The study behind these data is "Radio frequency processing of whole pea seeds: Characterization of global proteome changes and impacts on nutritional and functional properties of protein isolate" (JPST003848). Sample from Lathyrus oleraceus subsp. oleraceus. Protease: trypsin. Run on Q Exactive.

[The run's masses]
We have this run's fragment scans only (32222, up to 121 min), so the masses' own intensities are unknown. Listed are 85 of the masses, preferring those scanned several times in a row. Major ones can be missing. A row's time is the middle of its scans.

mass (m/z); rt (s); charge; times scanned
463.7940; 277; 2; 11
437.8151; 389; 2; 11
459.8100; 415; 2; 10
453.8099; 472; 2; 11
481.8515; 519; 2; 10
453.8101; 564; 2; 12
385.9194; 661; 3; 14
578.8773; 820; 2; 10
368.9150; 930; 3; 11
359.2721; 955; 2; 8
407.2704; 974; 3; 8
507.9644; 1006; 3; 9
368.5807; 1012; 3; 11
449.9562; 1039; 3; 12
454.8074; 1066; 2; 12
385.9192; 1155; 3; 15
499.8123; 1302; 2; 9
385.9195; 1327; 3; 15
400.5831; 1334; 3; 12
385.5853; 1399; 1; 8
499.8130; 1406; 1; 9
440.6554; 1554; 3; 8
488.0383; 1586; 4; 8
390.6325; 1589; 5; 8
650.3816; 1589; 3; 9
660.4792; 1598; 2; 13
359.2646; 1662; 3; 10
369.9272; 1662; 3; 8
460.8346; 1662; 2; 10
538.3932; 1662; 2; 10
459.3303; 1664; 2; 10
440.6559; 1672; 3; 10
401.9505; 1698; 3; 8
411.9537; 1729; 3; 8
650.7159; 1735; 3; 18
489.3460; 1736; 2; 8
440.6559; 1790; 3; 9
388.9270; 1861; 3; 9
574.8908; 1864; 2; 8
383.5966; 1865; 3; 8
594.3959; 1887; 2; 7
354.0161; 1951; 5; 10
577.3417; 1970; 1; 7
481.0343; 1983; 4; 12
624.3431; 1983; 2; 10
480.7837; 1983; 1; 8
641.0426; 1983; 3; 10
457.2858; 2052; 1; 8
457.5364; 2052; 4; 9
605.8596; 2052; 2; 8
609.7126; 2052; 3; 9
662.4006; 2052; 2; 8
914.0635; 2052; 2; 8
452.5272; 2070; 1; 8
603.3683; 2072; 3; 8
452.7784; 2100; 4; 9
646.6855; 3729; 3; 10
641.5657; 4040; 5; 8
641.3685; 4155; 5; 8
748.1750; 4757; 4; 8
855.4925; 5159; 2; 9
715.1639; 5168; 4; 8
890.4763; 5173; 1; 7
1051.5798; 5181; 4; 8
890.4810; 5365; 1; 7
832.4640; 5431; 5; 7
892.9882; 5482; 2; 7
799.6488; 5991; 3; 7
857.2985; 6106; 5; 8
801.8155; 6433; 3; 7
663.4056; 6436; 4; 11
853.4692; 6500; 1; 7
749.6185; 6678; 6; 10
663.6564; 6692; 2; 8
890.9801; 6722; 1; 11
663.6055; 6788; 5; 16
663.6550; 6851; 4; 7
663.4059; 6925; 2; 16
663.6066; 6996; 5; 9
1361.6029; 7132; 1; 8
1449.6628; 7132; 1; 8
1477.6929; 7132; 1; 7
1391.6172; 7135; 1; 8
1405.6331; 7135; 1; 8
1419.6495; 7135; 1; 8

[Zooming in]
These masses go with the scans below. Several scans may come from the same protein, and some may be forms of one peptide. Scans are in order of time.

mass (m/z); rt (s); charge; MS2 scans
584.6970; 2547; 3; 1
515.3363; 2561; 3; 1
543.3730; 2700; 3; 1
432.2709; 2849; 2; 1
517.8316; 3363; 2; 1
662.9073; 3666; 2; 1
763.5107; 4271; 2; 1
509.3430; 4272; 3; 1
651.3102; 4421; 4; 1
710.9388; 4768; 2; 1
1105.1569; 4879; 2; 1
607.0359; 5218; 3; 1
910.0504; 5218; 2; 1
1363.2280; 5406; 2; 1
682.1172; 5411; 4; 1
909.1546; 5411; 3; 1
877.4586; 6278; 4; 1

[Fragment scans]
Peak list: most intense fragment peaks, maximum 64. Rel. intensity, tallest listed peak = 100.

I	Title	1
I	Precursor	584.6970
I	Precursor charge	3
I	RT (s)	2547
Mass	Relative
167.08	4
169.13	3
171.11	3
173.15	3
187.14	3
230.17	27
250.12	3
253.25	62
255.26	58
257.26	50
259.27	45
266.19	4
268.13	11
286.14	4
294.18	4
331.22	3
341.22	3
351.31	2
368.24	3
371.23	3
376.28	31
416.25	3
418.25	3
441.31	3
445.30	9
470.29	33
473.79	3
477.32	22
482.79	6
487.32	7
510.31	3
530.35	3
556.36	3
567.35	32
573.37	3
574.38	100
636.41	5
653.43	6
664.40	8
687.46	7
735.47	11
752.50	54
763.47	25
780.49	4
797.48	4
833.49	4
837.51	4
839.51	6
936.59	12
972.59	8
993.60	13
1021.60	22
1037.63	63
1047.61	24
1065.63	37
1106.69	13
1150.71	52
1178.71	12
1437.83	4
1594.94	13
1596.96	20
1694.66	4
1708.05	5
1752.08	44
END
What each peak is:
230.17 → cleaved tag
268.13 → internal PST-H2O
286.14 → internal PST
294.18 → internal PPV
331.22 → b1+
341.22 → b4++
376.28 → y1+
470.29 → b2-NH3+
473.79 → b7-H2O++
477.32 → y2+
482.79 → b7++
487.32 → b2+
556.36 → y3-H2O+
567.35 → b3-NH3+
574.38 → y3+
664.40 → b4-NH3+
687.46 → y4+
752.50 → a5+
763.47 → b5-NH3+
780.49 → b5+
972.59 → y7+
1037.63 → a8+
1047.61 → b8-H2O+
1065.63 → b8+
1150.71 → y9-H2O+
1178.71 → b9+
1752.08 → precursor+
Peptide call: (+229.16)-TRPPVPSTIPTK(+229.16)
How sure: 0.99

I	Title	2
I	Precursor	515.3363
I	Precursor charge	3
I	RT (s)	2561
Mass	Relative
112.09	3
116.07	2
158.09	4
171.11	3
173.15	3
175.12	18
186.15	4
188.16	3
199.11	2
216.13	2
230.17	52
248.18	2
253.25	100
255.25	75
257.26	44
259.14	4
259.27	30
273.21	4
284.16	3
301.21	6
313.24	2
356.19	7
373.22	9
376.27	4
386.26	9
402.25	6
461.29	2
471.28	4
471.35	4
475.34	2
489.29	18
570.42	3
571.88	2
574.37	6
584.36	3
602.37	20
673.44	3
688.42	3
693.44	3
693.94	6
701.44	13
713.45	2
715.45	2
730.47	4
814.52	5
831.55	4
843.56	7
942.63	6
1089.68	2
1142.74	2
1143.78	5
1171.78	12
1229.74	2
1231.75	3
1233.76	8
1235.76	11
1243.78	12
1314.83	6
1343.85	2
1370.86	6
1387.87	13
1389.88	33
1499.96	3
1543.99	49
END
What each peak is:
112.09 → imm(R-NH3)
158.09 → y1-NH3+
175.12 → y1+
230.17 → cleaved tag
259.14 → y2-NH3+
273.21 → a1+
301.21 → b1+
356.19 → y3-NH3+
373.22 → y3+
402.25 → b2+
461.29 → a3+
471.28 → b3-H2O+
489.29 → b3+
570.42 → internal VLK(+229.16)
571.88 → y8++
574.37 → a4+
584.36 → b4-H2O+
602.37 → b4+
701.44 → b5+
713.45 → y4-NH3+
730.47 → y4+
814.52 → b6+
843.56 → y5+
942.63 → y6+
1142.74 → y8+
1143.78 → a7+
1171.78 → b7+
1243.78 → y9+
1543.99 → precursor+
Peptide call: (+229.16)-ATSLVLK(+229.16)PTR
How sure: 0.99

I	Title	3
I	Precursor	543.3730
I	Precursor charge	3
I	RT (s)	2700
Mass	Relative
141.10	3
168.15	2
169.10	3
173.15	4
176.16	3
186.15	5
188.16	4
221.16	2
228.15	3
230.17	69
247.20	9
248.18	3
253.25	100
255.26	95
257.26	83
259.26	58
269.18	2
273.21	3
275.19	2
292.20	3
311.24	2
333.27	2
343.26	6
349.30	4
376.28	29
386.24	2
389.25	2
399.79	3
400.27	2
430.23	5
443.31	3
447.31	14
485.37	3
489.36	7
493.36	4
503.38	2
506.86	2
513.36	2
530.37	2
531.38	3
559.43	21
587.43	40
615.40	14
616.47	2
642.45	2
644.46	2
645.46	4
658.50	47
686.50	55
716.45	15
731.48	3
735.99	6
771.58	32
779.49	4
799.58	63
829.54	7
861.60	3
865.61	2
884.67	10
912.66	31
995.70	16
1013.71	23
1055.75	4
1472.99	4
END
What each peak is:
141.10 → internal AP-CO
169.10 → internal AP
230.17 → cleaved tag
376.28 → y1+
447.31 → y2+
559.43 → a1+
587.43 → b1+
615.40 → y4+
658.50 → a2+
686.50 → b2+
716.45 → y5+
771.58 → a3+
799.58 → b3+
829.54 → y6+
884.67 → a4+
912.66 → b4+
995.70 → b5-H2O+
1013.71 → b5+
Peptide call: (+229.16)-K(+229.16)VIITAPAK(+229.16)
How sure: 0.99

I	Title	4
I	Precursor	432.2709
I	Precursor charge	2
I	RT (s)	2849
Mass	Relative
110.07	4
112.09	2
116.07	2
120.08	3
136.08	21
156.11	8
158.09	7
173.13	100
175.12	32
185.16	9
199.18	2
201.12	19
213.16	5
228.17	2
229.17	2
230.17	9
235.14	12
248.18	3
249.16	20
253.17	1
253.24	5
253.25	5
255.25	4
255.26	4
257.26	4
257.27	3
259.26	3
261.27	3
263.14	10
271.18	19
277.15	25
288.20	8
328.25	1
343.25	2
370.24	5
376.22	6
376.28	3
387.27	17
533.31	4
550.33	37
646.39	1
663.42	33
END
What each peak is: nothing assigned
Peptide call: unassigned

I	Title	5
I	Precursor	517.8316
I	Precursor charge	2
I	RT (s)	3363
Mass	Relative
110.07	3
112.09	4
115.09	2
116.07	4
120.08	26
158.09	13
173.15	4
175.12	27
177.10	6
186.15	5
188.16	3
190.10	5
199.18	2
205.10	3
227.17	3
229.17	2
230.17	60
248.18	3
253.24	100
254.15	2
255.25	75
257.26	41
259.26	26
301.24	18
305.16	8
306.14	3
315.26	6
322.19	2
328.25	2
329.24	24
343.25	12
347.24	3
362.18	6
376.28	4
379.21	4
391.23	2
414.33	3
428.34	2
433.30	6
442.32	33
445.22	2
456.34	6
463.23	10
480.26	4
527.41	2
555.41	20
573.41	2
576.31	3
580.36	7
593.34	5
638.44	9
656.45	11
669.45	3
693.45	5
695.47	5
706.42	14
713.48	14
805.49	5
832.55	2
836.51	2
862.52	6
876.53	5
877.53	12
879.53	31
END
What each peak is:
112.09 → imm(R-NH3)
120.08 → imm(F)
158.09 → y1-NH3+
175.12 → y1+
230.17 → cleaved tag
301.24 → a1+
305.16 → y2-NH3+
306.14 → internal TGF
322.19 → y2+
329.24 → b1+
362.18 → y3-NH3+
379.21 → y3+
414.33 → a2+
442.32 → b2+
463.23 → y4-NH3+
480.26 → y4+
527.41 → a3+
555.41 → b3+
576.31 → y5-NH3+
593.34 → y5+
638.44 → b4-H2O+
656.45 → b4+
695.47 → b5-H2O+
706.42 → y6+
713.48 → b5+
Peptide call: (+229.16)-VLLTGFR
How sure: 0.99

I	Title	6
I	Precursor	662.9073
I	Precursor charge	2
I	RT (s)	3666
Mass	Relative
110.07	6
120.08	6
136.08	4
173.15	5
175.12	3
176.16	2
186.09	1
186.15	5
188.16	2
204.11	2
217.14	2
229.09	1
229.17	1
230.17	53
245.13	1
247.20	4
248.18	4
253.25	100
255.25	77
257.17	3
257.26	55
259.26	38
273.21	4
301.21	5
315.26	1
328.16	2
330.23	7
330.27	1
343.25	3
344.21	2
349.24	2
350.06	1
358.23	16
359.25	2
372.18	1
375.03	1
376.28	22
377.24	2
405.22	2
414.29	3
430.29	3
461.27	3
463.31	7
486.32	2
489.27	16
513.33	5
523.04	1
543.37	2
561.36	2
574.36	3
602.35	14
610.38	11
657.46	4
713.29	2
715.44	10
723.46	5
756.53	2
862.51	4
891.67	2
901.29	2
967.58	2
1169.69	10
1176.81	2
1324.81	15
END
What each peak is:
120.08 → imm(F)
230.17 → cleaved tag
330.23 → a1+
358.23 → b1+
359.25 → y1-NH3+
376.28 → y1+
461.27 → a2+
463.31 → y2+
489.27 → b2+
574.36 → a3+
602.35 → b3+
610.38 → y3+
715.44 → b4+
723.46 → y4+
862.51 → b5+
967.58 → y6+
1324.81 → precursor+
Peptide call: (+229.16)-QMLLFSK(+229.16)
How sure: 0.99

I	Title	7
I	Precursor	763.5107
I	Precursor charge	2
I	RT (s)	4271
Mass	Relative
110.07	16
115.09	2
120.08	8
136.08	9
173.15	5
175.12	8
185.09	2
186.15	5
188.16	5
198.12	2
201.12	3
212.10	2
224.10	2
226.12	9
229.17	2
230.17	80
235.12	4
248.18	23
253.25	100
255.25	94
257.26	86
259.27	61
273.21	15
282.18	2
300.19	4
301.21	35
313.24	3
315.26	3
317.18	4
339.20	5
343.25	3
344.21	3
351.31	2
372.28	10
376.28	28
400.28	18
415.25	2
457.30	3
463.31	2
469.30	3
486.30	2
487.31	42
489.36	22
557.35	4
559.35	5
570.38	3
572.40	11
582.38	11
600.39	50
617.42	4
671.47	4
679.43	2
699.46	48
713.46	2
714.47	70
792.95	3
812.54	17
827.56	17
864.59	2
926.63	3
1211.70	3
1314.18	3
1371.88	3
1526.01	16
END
What each peak is:
230.17 → cleaved tag
273.21 → a1+
282.18 → internal VSL-H2O
300.19 → internal VSL
301.21 → b1+
339.20 → internal LPQ
372.28 → a2+
376.28 → y1+
400.28 → b2+
469.30 → b3-H2O+
487.31 → b3+
489.36 → y2+
572.40 → a4+
582.38 → b4-H2O+
600.39 → b4+
617.42 → y3+
671.47 → a5+
699.46 → b5+
714.47 → y4+
812.54 → b6+
827.56 → y5+
926.63 → y6+
1526.01 → precursor+
Peptide call: (+229.16)-AVSLVLPQLK(+229.16)
How sure: 0.99

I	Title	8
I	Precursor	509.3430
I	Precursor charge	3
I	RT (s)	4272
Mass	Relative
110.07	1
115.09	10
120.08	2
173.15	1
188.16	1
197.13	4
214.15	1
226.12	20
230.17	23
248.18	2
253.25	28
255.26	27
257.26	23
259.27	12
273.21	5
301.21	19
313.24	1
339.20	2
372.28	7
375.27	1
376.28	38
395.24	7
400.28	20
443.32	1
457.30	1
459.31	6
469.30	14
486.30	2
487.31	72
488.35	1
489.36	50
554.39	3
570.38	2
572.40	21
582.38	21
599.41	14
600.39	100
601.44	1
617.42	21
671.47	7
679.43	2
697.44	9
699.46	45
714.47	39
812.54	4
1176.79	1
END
Same neutral mass as scan 7, at another charge and at about the same time. Recurring here: scan 7's b3+, b4+, b5+, b6+, y1+, y2+, y3+ and y4+.
What each peak is:
226.12 → internal PQ
230.17 → cleaved tag
273.21 → a1+
301.21 → b1+
339.20 → internal LPQ
372.28 → a2+
376.28 → y1+
400.28 → b2+
459.31 → a3+
469.30 → b3-H2O+
487.31 → b3+
489.36 → y2+
572.40 → a4+
582.38 → b4-H2O+
599.41 → y3-H2O+
600.39 → b4+
617.42 → y3+
671.47 → a5+
697.44 → y4-NH3+
699.46 → b5+
714.47 → y4+
812.54 → b6+
Peptide call: (+229.16)-AVSLVLPQLK(+229.16)
How sure: 0.99

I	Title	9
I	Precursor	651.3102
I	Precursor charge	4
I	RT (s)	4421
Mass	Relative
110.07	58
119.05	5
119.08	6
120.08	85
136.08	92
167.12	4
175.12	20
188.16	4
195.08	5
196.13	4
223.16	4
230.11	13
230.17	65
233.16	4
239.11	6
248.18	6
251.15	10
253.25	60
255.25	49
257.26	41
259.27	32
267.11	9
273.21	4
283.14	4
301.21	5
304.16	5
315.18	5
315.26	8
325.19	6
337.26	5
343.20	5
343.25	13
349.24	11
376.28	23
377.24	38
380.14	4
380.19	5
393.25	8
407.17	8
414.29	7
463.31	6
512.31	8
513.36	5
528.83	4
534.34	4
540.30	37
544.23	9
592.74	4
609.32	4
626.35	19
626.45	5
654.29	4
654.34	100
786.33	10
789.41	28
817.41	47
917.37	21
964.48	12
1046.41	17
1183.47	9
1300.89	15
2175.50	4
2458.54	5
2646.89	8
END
What each peak is:
110.07 → imm(H)
120.08 → imm(F)
136.08 → imm(Y)
175.12 → y1+
223.16 → internal LH-CO
230.11 → internal TQ
230.17 → cleaved tag
239.11 → internal HE-CO
251.15 → internal LH
267.11 → internal HE
304.16 → y2+
325.19 → internal LTQ-H2O
343.20 → internal LTQ
349.24 → a1+
377.24 → b1+
380.19 → internal LHE
407.17 → y3+
512.31 → a2+
540.30 → b2+
544.23 → y4+
626.35 → a3+
654.34 → b3+
786.33 → y6+
789.41 → a4+
817.41 → b4+
917.37 → y7+
964.48 → b5+
1046.41 → y8+
1183.47 → y9+
Peptide call: [+229.1629]-FYNYFLTQLHEMQNHCER
How sure: 0.90

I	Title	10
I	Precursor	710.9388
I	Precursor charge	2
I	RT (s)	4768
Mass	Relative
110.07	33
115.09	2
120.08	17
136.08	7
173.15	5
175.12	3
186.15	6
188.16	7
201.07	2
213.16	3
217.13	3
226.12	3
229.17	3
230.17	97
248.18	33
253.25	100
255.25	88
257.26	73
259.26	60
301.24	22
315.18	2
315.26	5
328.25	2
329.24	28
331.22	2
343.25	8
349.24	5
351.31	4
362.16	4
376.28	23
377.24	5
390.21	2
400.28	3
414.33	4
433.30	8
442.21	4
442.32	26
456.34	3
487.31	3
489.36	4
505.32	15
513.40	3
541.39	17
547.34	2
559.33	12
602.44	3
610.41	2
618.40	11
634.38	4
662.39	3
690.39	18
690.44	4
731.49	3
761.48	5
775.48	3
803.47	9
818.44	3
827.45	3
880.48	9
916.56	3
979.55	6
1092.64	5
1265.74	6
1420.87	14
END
What each peak is:
230.17 → cleaved tag
301.24 → a1+
329.24 → b1+
362.16 → internal LVC[+45.9877]
376.28 → y1+
414.33 → a2+
442.32 → b2+
487.31 → y2-H2O+
505.32 → y2+
513.40 → a3+
541.39 → b3+
618.40 → y3+
662.39 → a4+
690.39 → b4+
731.49 → y4+
775.48 → a5+
803.47 → b5+
880.48 → y5+
916.56 → b6+
979.55 → y6+
1092.64 → y7+
1420.87 → precursor+
Peptide call: [+229.1629]-VLVC[+45.9877]LIEK[+229.1629]
How sure: 0.90

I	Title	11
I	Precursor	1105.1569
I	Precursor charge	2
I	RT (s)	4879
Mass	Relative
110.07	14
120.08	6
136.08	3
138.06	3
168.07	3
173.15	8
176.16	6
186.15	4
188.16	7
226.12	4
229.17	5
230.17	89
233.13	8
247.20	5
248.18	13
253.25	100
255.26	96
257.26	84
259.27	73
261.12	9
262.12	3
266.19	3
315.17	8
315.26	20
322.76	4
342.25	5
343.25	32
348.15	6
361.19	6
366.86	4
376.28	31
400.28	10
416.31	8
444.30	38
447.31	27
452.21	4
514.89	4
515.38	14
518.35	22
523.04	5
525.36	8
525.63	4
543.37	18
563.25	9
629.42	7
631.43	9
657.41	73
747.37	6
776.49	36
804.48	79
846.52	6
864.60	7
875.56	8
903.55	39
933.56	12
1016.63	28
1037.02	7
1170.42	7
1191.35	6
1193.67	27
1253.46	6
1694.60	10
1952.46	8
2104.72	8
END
What each peak is:
120.08 → imm(F)
136.08 → imm(Y)
230.17 → cleaved tag
233.13 → internal PY-CO
261.12 → internal PY
262.12 → internal NF
315.17 → internal TVN
315.26 → a1+
343.25 → b1+
348.15 → internal PYS
361.19 → internal VNF
376.28 → y1+
416.31 → a2+
444.30 → b2+
447.31 → y2+
515.38 → a3+
518.35 → y3+
525.36 → b3-H2O+
543.37 → b3+
563.25 → internal PYSSQ
629.42 → a4+
631.43 → y4+
657.41 → b4+
776.49 → a5+
804.48 → b5+
846.52 → y6+
875.56 → a6+
903.55 → b6+
933.56 → y7+
1016.63 → b7+
1193.67 → y9+
Peptide call: (+229.16)-LTVNFVLPYSSQLAAK(+229.16)
How sure: 0.99

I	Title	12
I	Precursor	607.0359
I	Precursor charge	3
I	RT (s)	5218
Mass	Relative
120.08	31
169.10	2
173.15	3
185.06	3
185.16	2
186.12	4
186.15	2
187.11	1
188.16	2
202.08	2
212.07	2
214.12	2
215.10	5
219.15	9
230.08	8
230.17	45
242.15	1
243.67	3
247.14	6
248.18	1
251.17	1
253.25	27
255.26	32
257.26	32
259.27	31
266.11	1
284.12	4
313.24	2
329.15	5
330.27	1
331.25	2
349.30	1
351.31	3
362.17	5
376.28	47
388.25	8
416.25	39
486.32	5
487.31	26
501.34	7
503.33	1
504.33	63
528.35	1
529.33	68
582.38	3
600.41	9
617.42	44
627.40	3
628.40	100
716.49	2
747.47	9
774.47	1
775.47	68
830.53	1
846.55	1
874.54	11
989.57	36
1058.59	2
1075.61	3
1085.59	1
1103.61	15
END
What each peak is:
120.08 → imm(F)
186.12 → internal NV-CO
187.11 → internal VD-CO
202.08 → internal DN-CO
214.12 → internal NV
215.10 → internal VD
219.15 → internal VF-CO
230.08 → internal DN
230.17 → cleaved tag
242.15 → internal IQ
247.14 → internal VF
329.15 → internal VDN
362.17 → internal FVD
376.28 → y1+
388.25 → a1+
416.25 → b1+
486.32 → y2-H2O+
487.31 → y2-NH3+
501.34 → a2+
504.33 → y2+
529.33 → b2+
600.41 → a3+
617.42 → y3+
628.40 → b3+
716.49 → y4+
747.47 → a4+
775.47 → b4+
830.53 → y5+
846.55 → a5+
874.54 → b5+
989.57 → b6+
1075.61 → a7+
1085.59 → b7-H2O+
1103.61 → b7+
Peptide call: (+229.16)-WLVFVDNVIQK(+229.16)
How sure: 0.99

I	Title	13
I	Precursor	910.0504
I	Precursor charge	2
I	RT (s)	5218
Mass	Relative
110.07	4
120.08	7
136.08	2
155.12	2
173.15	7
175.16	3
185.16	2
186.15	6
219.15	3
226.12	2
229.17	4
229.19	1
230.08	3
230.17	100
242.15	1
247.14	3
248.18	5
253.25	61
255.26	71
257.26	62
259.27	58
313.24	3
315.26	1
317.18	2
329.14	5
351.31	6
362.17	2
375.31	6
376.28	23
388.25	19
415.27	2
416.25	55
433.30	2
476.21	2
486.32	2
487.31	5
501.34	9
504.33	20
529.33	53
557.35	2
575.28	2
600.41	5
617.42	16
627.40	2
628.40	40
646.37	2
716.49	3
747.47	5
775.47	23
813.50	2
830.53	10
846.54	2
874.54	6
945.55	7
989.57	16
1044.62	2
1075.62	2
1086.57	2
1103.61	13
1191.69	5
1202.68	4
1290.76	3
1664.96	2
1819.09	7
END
Same neutral mass as scan 12, at another charge and at about the same time. Recurring here: scan 12's b5+, b6+, b7+, y1+, y2+, y3+, y4+ and y5+.
What each peak is:
120.08 → imm(F)
219.15 → internal VF-CO
230.08 → internal DN
230.17 → cleaved tag
242.15 → internal IQ
247.14 → internal VF
329.14 → internal VDN
362.17 → internal FVD
376.28 → y1+
388.25 → a1+
416.25 → b1+
476.21 → internal FVDN
486.32 → y2-H2O+
487.31 → y2-NH3+
501.34 → a2+
504.33 → y2+
529.33 → b2+
600.41 → a3+
617.42 → y3+
628.40 → b3+
716.49 → y4+
747.47 → a4+
775.47 → b4+
813.50 → y5-NH3+
830.53 → y5+
846.54 → a5+
874.54 → b5+
945.55 → y6+
989.57 → b6+
1044.62 → y7+
1075.62 → a7+
1086.57 → b7-NH3+
1103.61 → b7+
1191.69 → y8+
1202.68 → b8+
1290.76 → y9+
1819.09 → precursor+
Peptide call: (+229.16)-WLVFVDNVIQK(+229.16)
How sure: 0.99

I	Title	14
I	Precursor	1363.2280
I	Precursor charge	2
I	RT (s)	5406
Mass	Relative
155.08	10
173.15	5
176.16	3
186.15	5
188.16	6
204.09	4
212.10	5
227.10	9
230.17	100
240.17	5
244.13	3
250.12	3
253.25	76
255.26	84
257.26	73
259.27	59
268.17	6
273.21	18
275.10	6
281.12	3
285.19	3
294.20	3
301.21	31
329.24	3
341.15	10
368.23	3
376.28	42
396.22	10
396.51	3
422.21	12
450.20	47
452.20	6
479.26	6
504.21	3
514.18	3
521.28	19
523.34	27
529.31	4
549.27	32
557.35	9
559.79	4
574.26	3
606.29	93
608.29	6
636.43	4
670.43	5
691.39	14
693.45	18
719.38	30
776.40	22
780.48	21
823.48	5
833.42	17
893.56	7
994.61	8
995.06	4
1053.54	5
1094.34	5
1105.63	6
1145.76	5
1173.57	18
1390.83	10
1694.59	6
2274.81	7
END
What each peak is:
155.08 → internal GP
212.10 → internal GGP
227.10 → internal PE
230.17 → cleaved tag
268.17 → internal PGI
273.21 → a1+
301.21 → b1+
341.15 → internal PEN
376.28 → y1+
396.22 → internal PGIQ
422.21 → a2+
450.20 → b2+
504.21 → internal PENY
521.28 → a3+
523.34 → y2+
549.27 → b3+
606.29 → b4+
636.43 → y3+
691.39 → a5+
693.45 → y4+
719.38 → b5+
776.40 → b6+
780.48 → y5+
833.42 → b7+
893.56 → y6+
994.61 → y7+
1105.63 → y8-NH3+
1173.57 → b10+
Peptide call: [+229.1629]-AC[+45.9877]VGIGGPENYPGIQTLSGLFK[+229.1629]
How sure: 0.90

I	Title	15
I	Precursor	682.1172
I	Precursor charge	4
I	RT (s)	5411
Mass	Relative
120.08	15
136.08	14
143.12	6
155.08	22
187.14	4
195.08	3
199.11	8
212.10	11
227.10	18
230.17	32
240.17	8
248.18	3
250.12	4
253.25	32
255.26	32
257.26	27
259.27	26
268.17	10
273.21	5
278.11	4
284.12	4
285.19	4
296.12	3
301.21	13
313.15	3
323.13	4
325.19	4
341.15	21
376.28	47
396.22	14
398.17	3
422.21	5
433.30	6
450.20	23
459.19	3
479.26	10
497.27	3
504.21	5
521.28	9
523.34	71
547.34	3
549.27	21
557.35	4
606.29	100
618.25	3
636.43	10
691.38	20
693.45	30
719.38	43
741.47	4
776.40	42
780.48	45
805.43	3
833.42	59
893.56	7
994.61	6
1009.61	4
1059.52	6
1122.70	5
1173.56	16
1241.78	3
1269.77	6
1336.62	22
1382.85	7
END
The same neutral mass as scan 14, at another charge and at about the same time. Shared peaks include scan 14's b10+, y1+, y2+, y3+, y4+, y5+, y6+ and y7+.
What each peak is:
120.08 → imm(F)
136.08 → imm(Y)
155.08 → internal GP
199.11 → internal PE-CO
212.10 → internal GGP
227.10 → internal PE
230.17 → cleaved tag
250.12 → internal NY-CO
268.17 → internal PGI
273.21 → a1+
278.11 → internal NY
284.12 → internal GPE
301.21 → b1+
323.13 → internal PEN-H2O
325.19 → internal IGGP
341.15 → internal PEN
376.28 → y1+
396.22 → internal PGIQ
398.17 → internal GPEN
422.21 → a2+
450.20 → b2+
497.27 → internal PGIQT
504.21 → internal PENY
521.28 → a3+
523.34 → y2+
549.27 → b3+
606.29 → b4+
636.43 → y3+
691.38 → a5+
693.45 → y4+
719.38 → b5+
776.40 → b6+
780.48 → y5+
805.43 → a7+
833.42 → b7+
893.56 → y6+
994.61 → y7+
1059.52 → b9+
1173.56 → b10+
1336.62 → b11+
Peptide call: [+229.1629]-AC[+45.9877]VGIGGPENYPGIQTLSGLFK[+229.1629]
How sure: 0.90

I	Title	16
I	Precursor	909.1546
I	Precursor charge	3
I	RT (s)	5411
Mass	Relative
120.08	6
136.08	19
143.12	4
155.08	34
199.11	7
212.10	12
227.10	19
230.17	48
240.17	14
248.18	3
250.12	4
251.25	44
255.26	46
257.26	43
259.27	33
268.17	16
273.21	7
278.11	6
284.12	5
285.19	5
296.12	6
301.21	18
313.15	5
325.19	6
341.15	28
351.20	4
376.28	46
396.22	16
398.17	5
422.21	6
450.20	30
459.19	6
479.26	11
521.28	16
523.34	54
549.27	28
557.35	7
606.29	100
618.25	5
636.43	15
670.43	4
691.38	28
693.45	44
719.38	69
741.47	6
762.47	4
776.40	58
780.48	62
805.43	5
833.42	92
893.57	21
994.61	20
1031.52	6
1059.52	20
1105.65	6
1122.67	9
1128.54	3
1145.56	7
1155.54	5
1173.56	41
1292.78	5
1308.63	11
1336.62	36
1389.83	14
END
Same neutral mass as scan 14, in a different charge state and at about the same time. Shared peaks include scan 14's b10+, y1+, y2+, y3+, y4+, y5+, y6+ and y7+.
What each peak is:
120.08 → imm(F)
136.08 → imm(Y)
155.08 → internal GP
199.11 → internal PE-CO
212.10 → internal GGP
227.10 → internal PE
230.17 → cleaved tag
250.12 → internal NY-CO
268.17 → internal PGI
273.21 → a1+
278.11 → internal NY
284.12 → internal GPE
301.21 → b1+
325.19 → internal IGGP
341.15 → internal PEN
376.28 → y1+
396.22 → internal PGIQ
398.17 → internal GPEN
422.21 → a2+
450.20 → b2+
521.28 → a3+
523.34 → y2+
549.27 → b3+
606.29 → b4+
636.43 → y3+
691.38 → a5+
693.45 → y4+
719.38 → b5+
762.47 → y5-H2O+
776.40 → b6+
780.48 → y5+
805.43 → a7+
833.42 → b7+
893.57 → y6+
994.61 → y7+
1031.52 → a9+
1059.52 → b9+
1105.65 → y8-NH3+
1122.67 → y8+
1145.56 → a10+
1155.54 → b10-H2O+
1173.56 → b10+
1292.78 → y10+
1308.63 → a11+
1336.62 → b11+
1389.83 → y11+
Peptide call: [+229.1629]-AC[+45.9877]VGIGGPENYPGIQTLSGLFK[+229.1629]
How sure: 0.90

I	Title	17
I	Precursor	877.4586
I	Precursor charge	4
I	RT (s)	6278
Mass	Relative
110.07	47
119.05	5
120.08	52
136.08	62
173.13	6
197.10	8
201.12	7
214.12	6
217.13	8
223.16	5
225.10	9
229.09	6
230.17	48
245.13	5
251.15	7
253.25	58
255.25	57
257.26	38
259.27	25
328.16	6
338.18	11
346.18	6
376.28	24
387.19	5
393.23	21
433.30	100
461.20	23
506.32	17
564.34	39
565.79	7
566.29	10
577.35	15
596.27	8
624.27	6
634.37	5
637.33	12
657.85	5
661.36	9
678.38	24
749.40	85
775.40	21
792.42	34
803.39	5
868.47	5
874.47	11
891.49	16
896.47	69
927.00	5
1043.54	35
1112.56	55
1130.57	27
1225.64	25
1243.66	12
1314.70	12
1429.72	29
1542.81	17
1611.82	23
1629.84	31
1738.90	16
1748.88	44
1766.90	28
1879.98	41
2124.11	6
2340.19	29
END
What each peak is:
110.07 → imm(H)
120.08 → imm(F)
136.08 → imm(Y)
173.13 → internal SL-CO
197.10 → internal SH-CO
201.12 → internal SL
214.12 → internal VN
217.13 → internal PF-CO
223.16 → internal HL-CO
225.10 → internal SH
229.09 → internal NN
230.17 → cleaved tag
245.13 → internal PF
251.15 → internal HL
328.16 → internal VNN
338.18 → internal LSH
346.18 → internal PFT
376.28 → y1+
387.19 → internal SLAD
393.23 → b1+
433.30 → y2+
461.20 → internal PFTD
506.32 → b2+
564.34 → y3+
577.35 → b3+
624.27 → internal PFTDY
634.37 → b4+
661.36 → y4-NH3+
678.38 → y4+
749.40 → b5+
775.40 → y5-NH3+
792.42 → y5+
868.47 → a6+
874.47 → y6-NH3+
891.49 → y6+
896.47 → b6+
1043.54 → b7+
1112.56 → b8-H2O+
1130.57 → b8+
1225.64 → b9-H2O+
1243.66 → b9+
1314.70 → b10+
1429.72 → b11+
1542.81 → b12+
1611.82 → b13-H2O+
1629.84 → b13+
1738.90 → a14+
1748.88 → b14-H2O+
1766.90 → b14+
1879.98 → b15+
2124.11 → b17+
2340.19 → b19+
Peptide call: (+229.16)-YLAGDFFSLADLSHLPFTDYIVNNMGK(+229.16)
How sure: 0.99

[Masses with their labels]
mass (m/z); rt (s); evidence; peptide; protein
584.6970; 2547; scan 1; (+229.16)-TRPPVPSTIPTK(+229.16); ATP synthase subunit delta', mitochondrial (Q41000)
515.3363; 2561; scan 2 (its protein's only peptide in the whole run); (+229.16)-ATSLVLK(+229.16)PTR; Probable glucan 1,3-alpha-glucosidase (A0A9D5AGN1) (rests on one peptide)
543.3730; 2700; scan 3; (+229.16)-K(+229.16)VIITAPAK(+229.16); GAPB
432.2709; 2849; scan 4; unassigned; -
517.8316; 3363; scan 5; (+229.16)-VLLTGFR; 26S proteasome non-ATPase regulatory subunit 8 A (A0A9D5A2Z4)
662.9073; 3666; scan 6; (+229.16)-QMLLFSK(+229.16); 26S proteasome non-ATPase regulatory subunit 8 A (A0A9D5A2Z4)
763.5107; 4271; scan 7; (+229.16)-AVSLVLPQLK(+229.16); GAPB
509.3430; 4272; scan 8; (+229.16)-AVSLVLPQLK(+229.16); GAPB
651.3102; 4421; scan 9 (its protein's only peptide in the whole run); [+229.1629]-FYNYFLTQLHEMQNHCER; Bet v I/Major latex protein domain-containing protein (A0A9D5AQL9) (rests on one peptide)
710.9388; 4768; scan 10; [+229.1629]-VLVC[+45.9877]LIEK[+229.1629]; glutathione transferase (A0A9D4Y5S3)
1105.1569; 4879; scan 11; (+229.16)-LTVNFVLPYSSQLAAK(+229.16); ATP synthase subunit delta', mitochondrial (Q41000)
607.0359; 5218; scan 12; (+229.16)-WLVFVDNVIQK(+229.16); PIP20-2 (or a close relative)
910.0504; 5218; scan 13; (+229.16)-WLVFVDNVIQK(+229.16); PIP20-2 (or a close relative)
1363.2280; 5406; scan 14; [+229.1629]-AC[+45.9877]VGIGGPENYPGIQTLSGLFK[+229.1629]; PIP20-2
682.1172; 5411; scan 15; [+229.1629]-AC[+45.9877]VGIGGPENYPGIQTLSGLFK[+229.1629]; PIP20-2
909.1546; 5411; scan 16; [+229.1629]-AC[+45.9877]VGIGGPENYPGIQTLSGLFK[+229.1629]; PIP20-2
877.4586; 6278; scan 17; (+229.16)-YLAGDFFSLADLSHLPFTDYIVNNMGK(+229.16); glutathione transferase (A0A9D4Y5S3)

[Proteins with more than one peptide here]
- Scans 1 and 11: 2 peptides of ATP synthase subunit delta', mitochondrial (Q41000). These scans cover residues 55-82 of its 197 residues.
- Scans 3, 7 and 8: 2 peptides of Glyceraldehyde-3-phosphate dehydrogenase B, chloroplastic (GAPB, P12859). These scans cover residues 202-210 and 302-311 of its 451 residues.
- Scans 5 and 6: 2 peptides of 26S proteasome non-ATPase regulatory subunit 8 A (KIW84_060552, A0A9D5A2Z4). These scans cover residues 36-42 and 205-211 of its 267 residues.
- Scans 10 and 17: 2 peptides of glutathione transferase (KIW84_020470, A0A9D4Y5S3). These scans cover residues 16-23 and 156-182 of its 216 residues.
- Scans 12, 13, 14, 15 and 16: 2 peptides of Kunitz-type trypsin inhibitor-like 2 protein (PIP20-2, O82711). These scans cover residues 121-153 of its 217 residues. 1 of the peptides could also come from a close relative.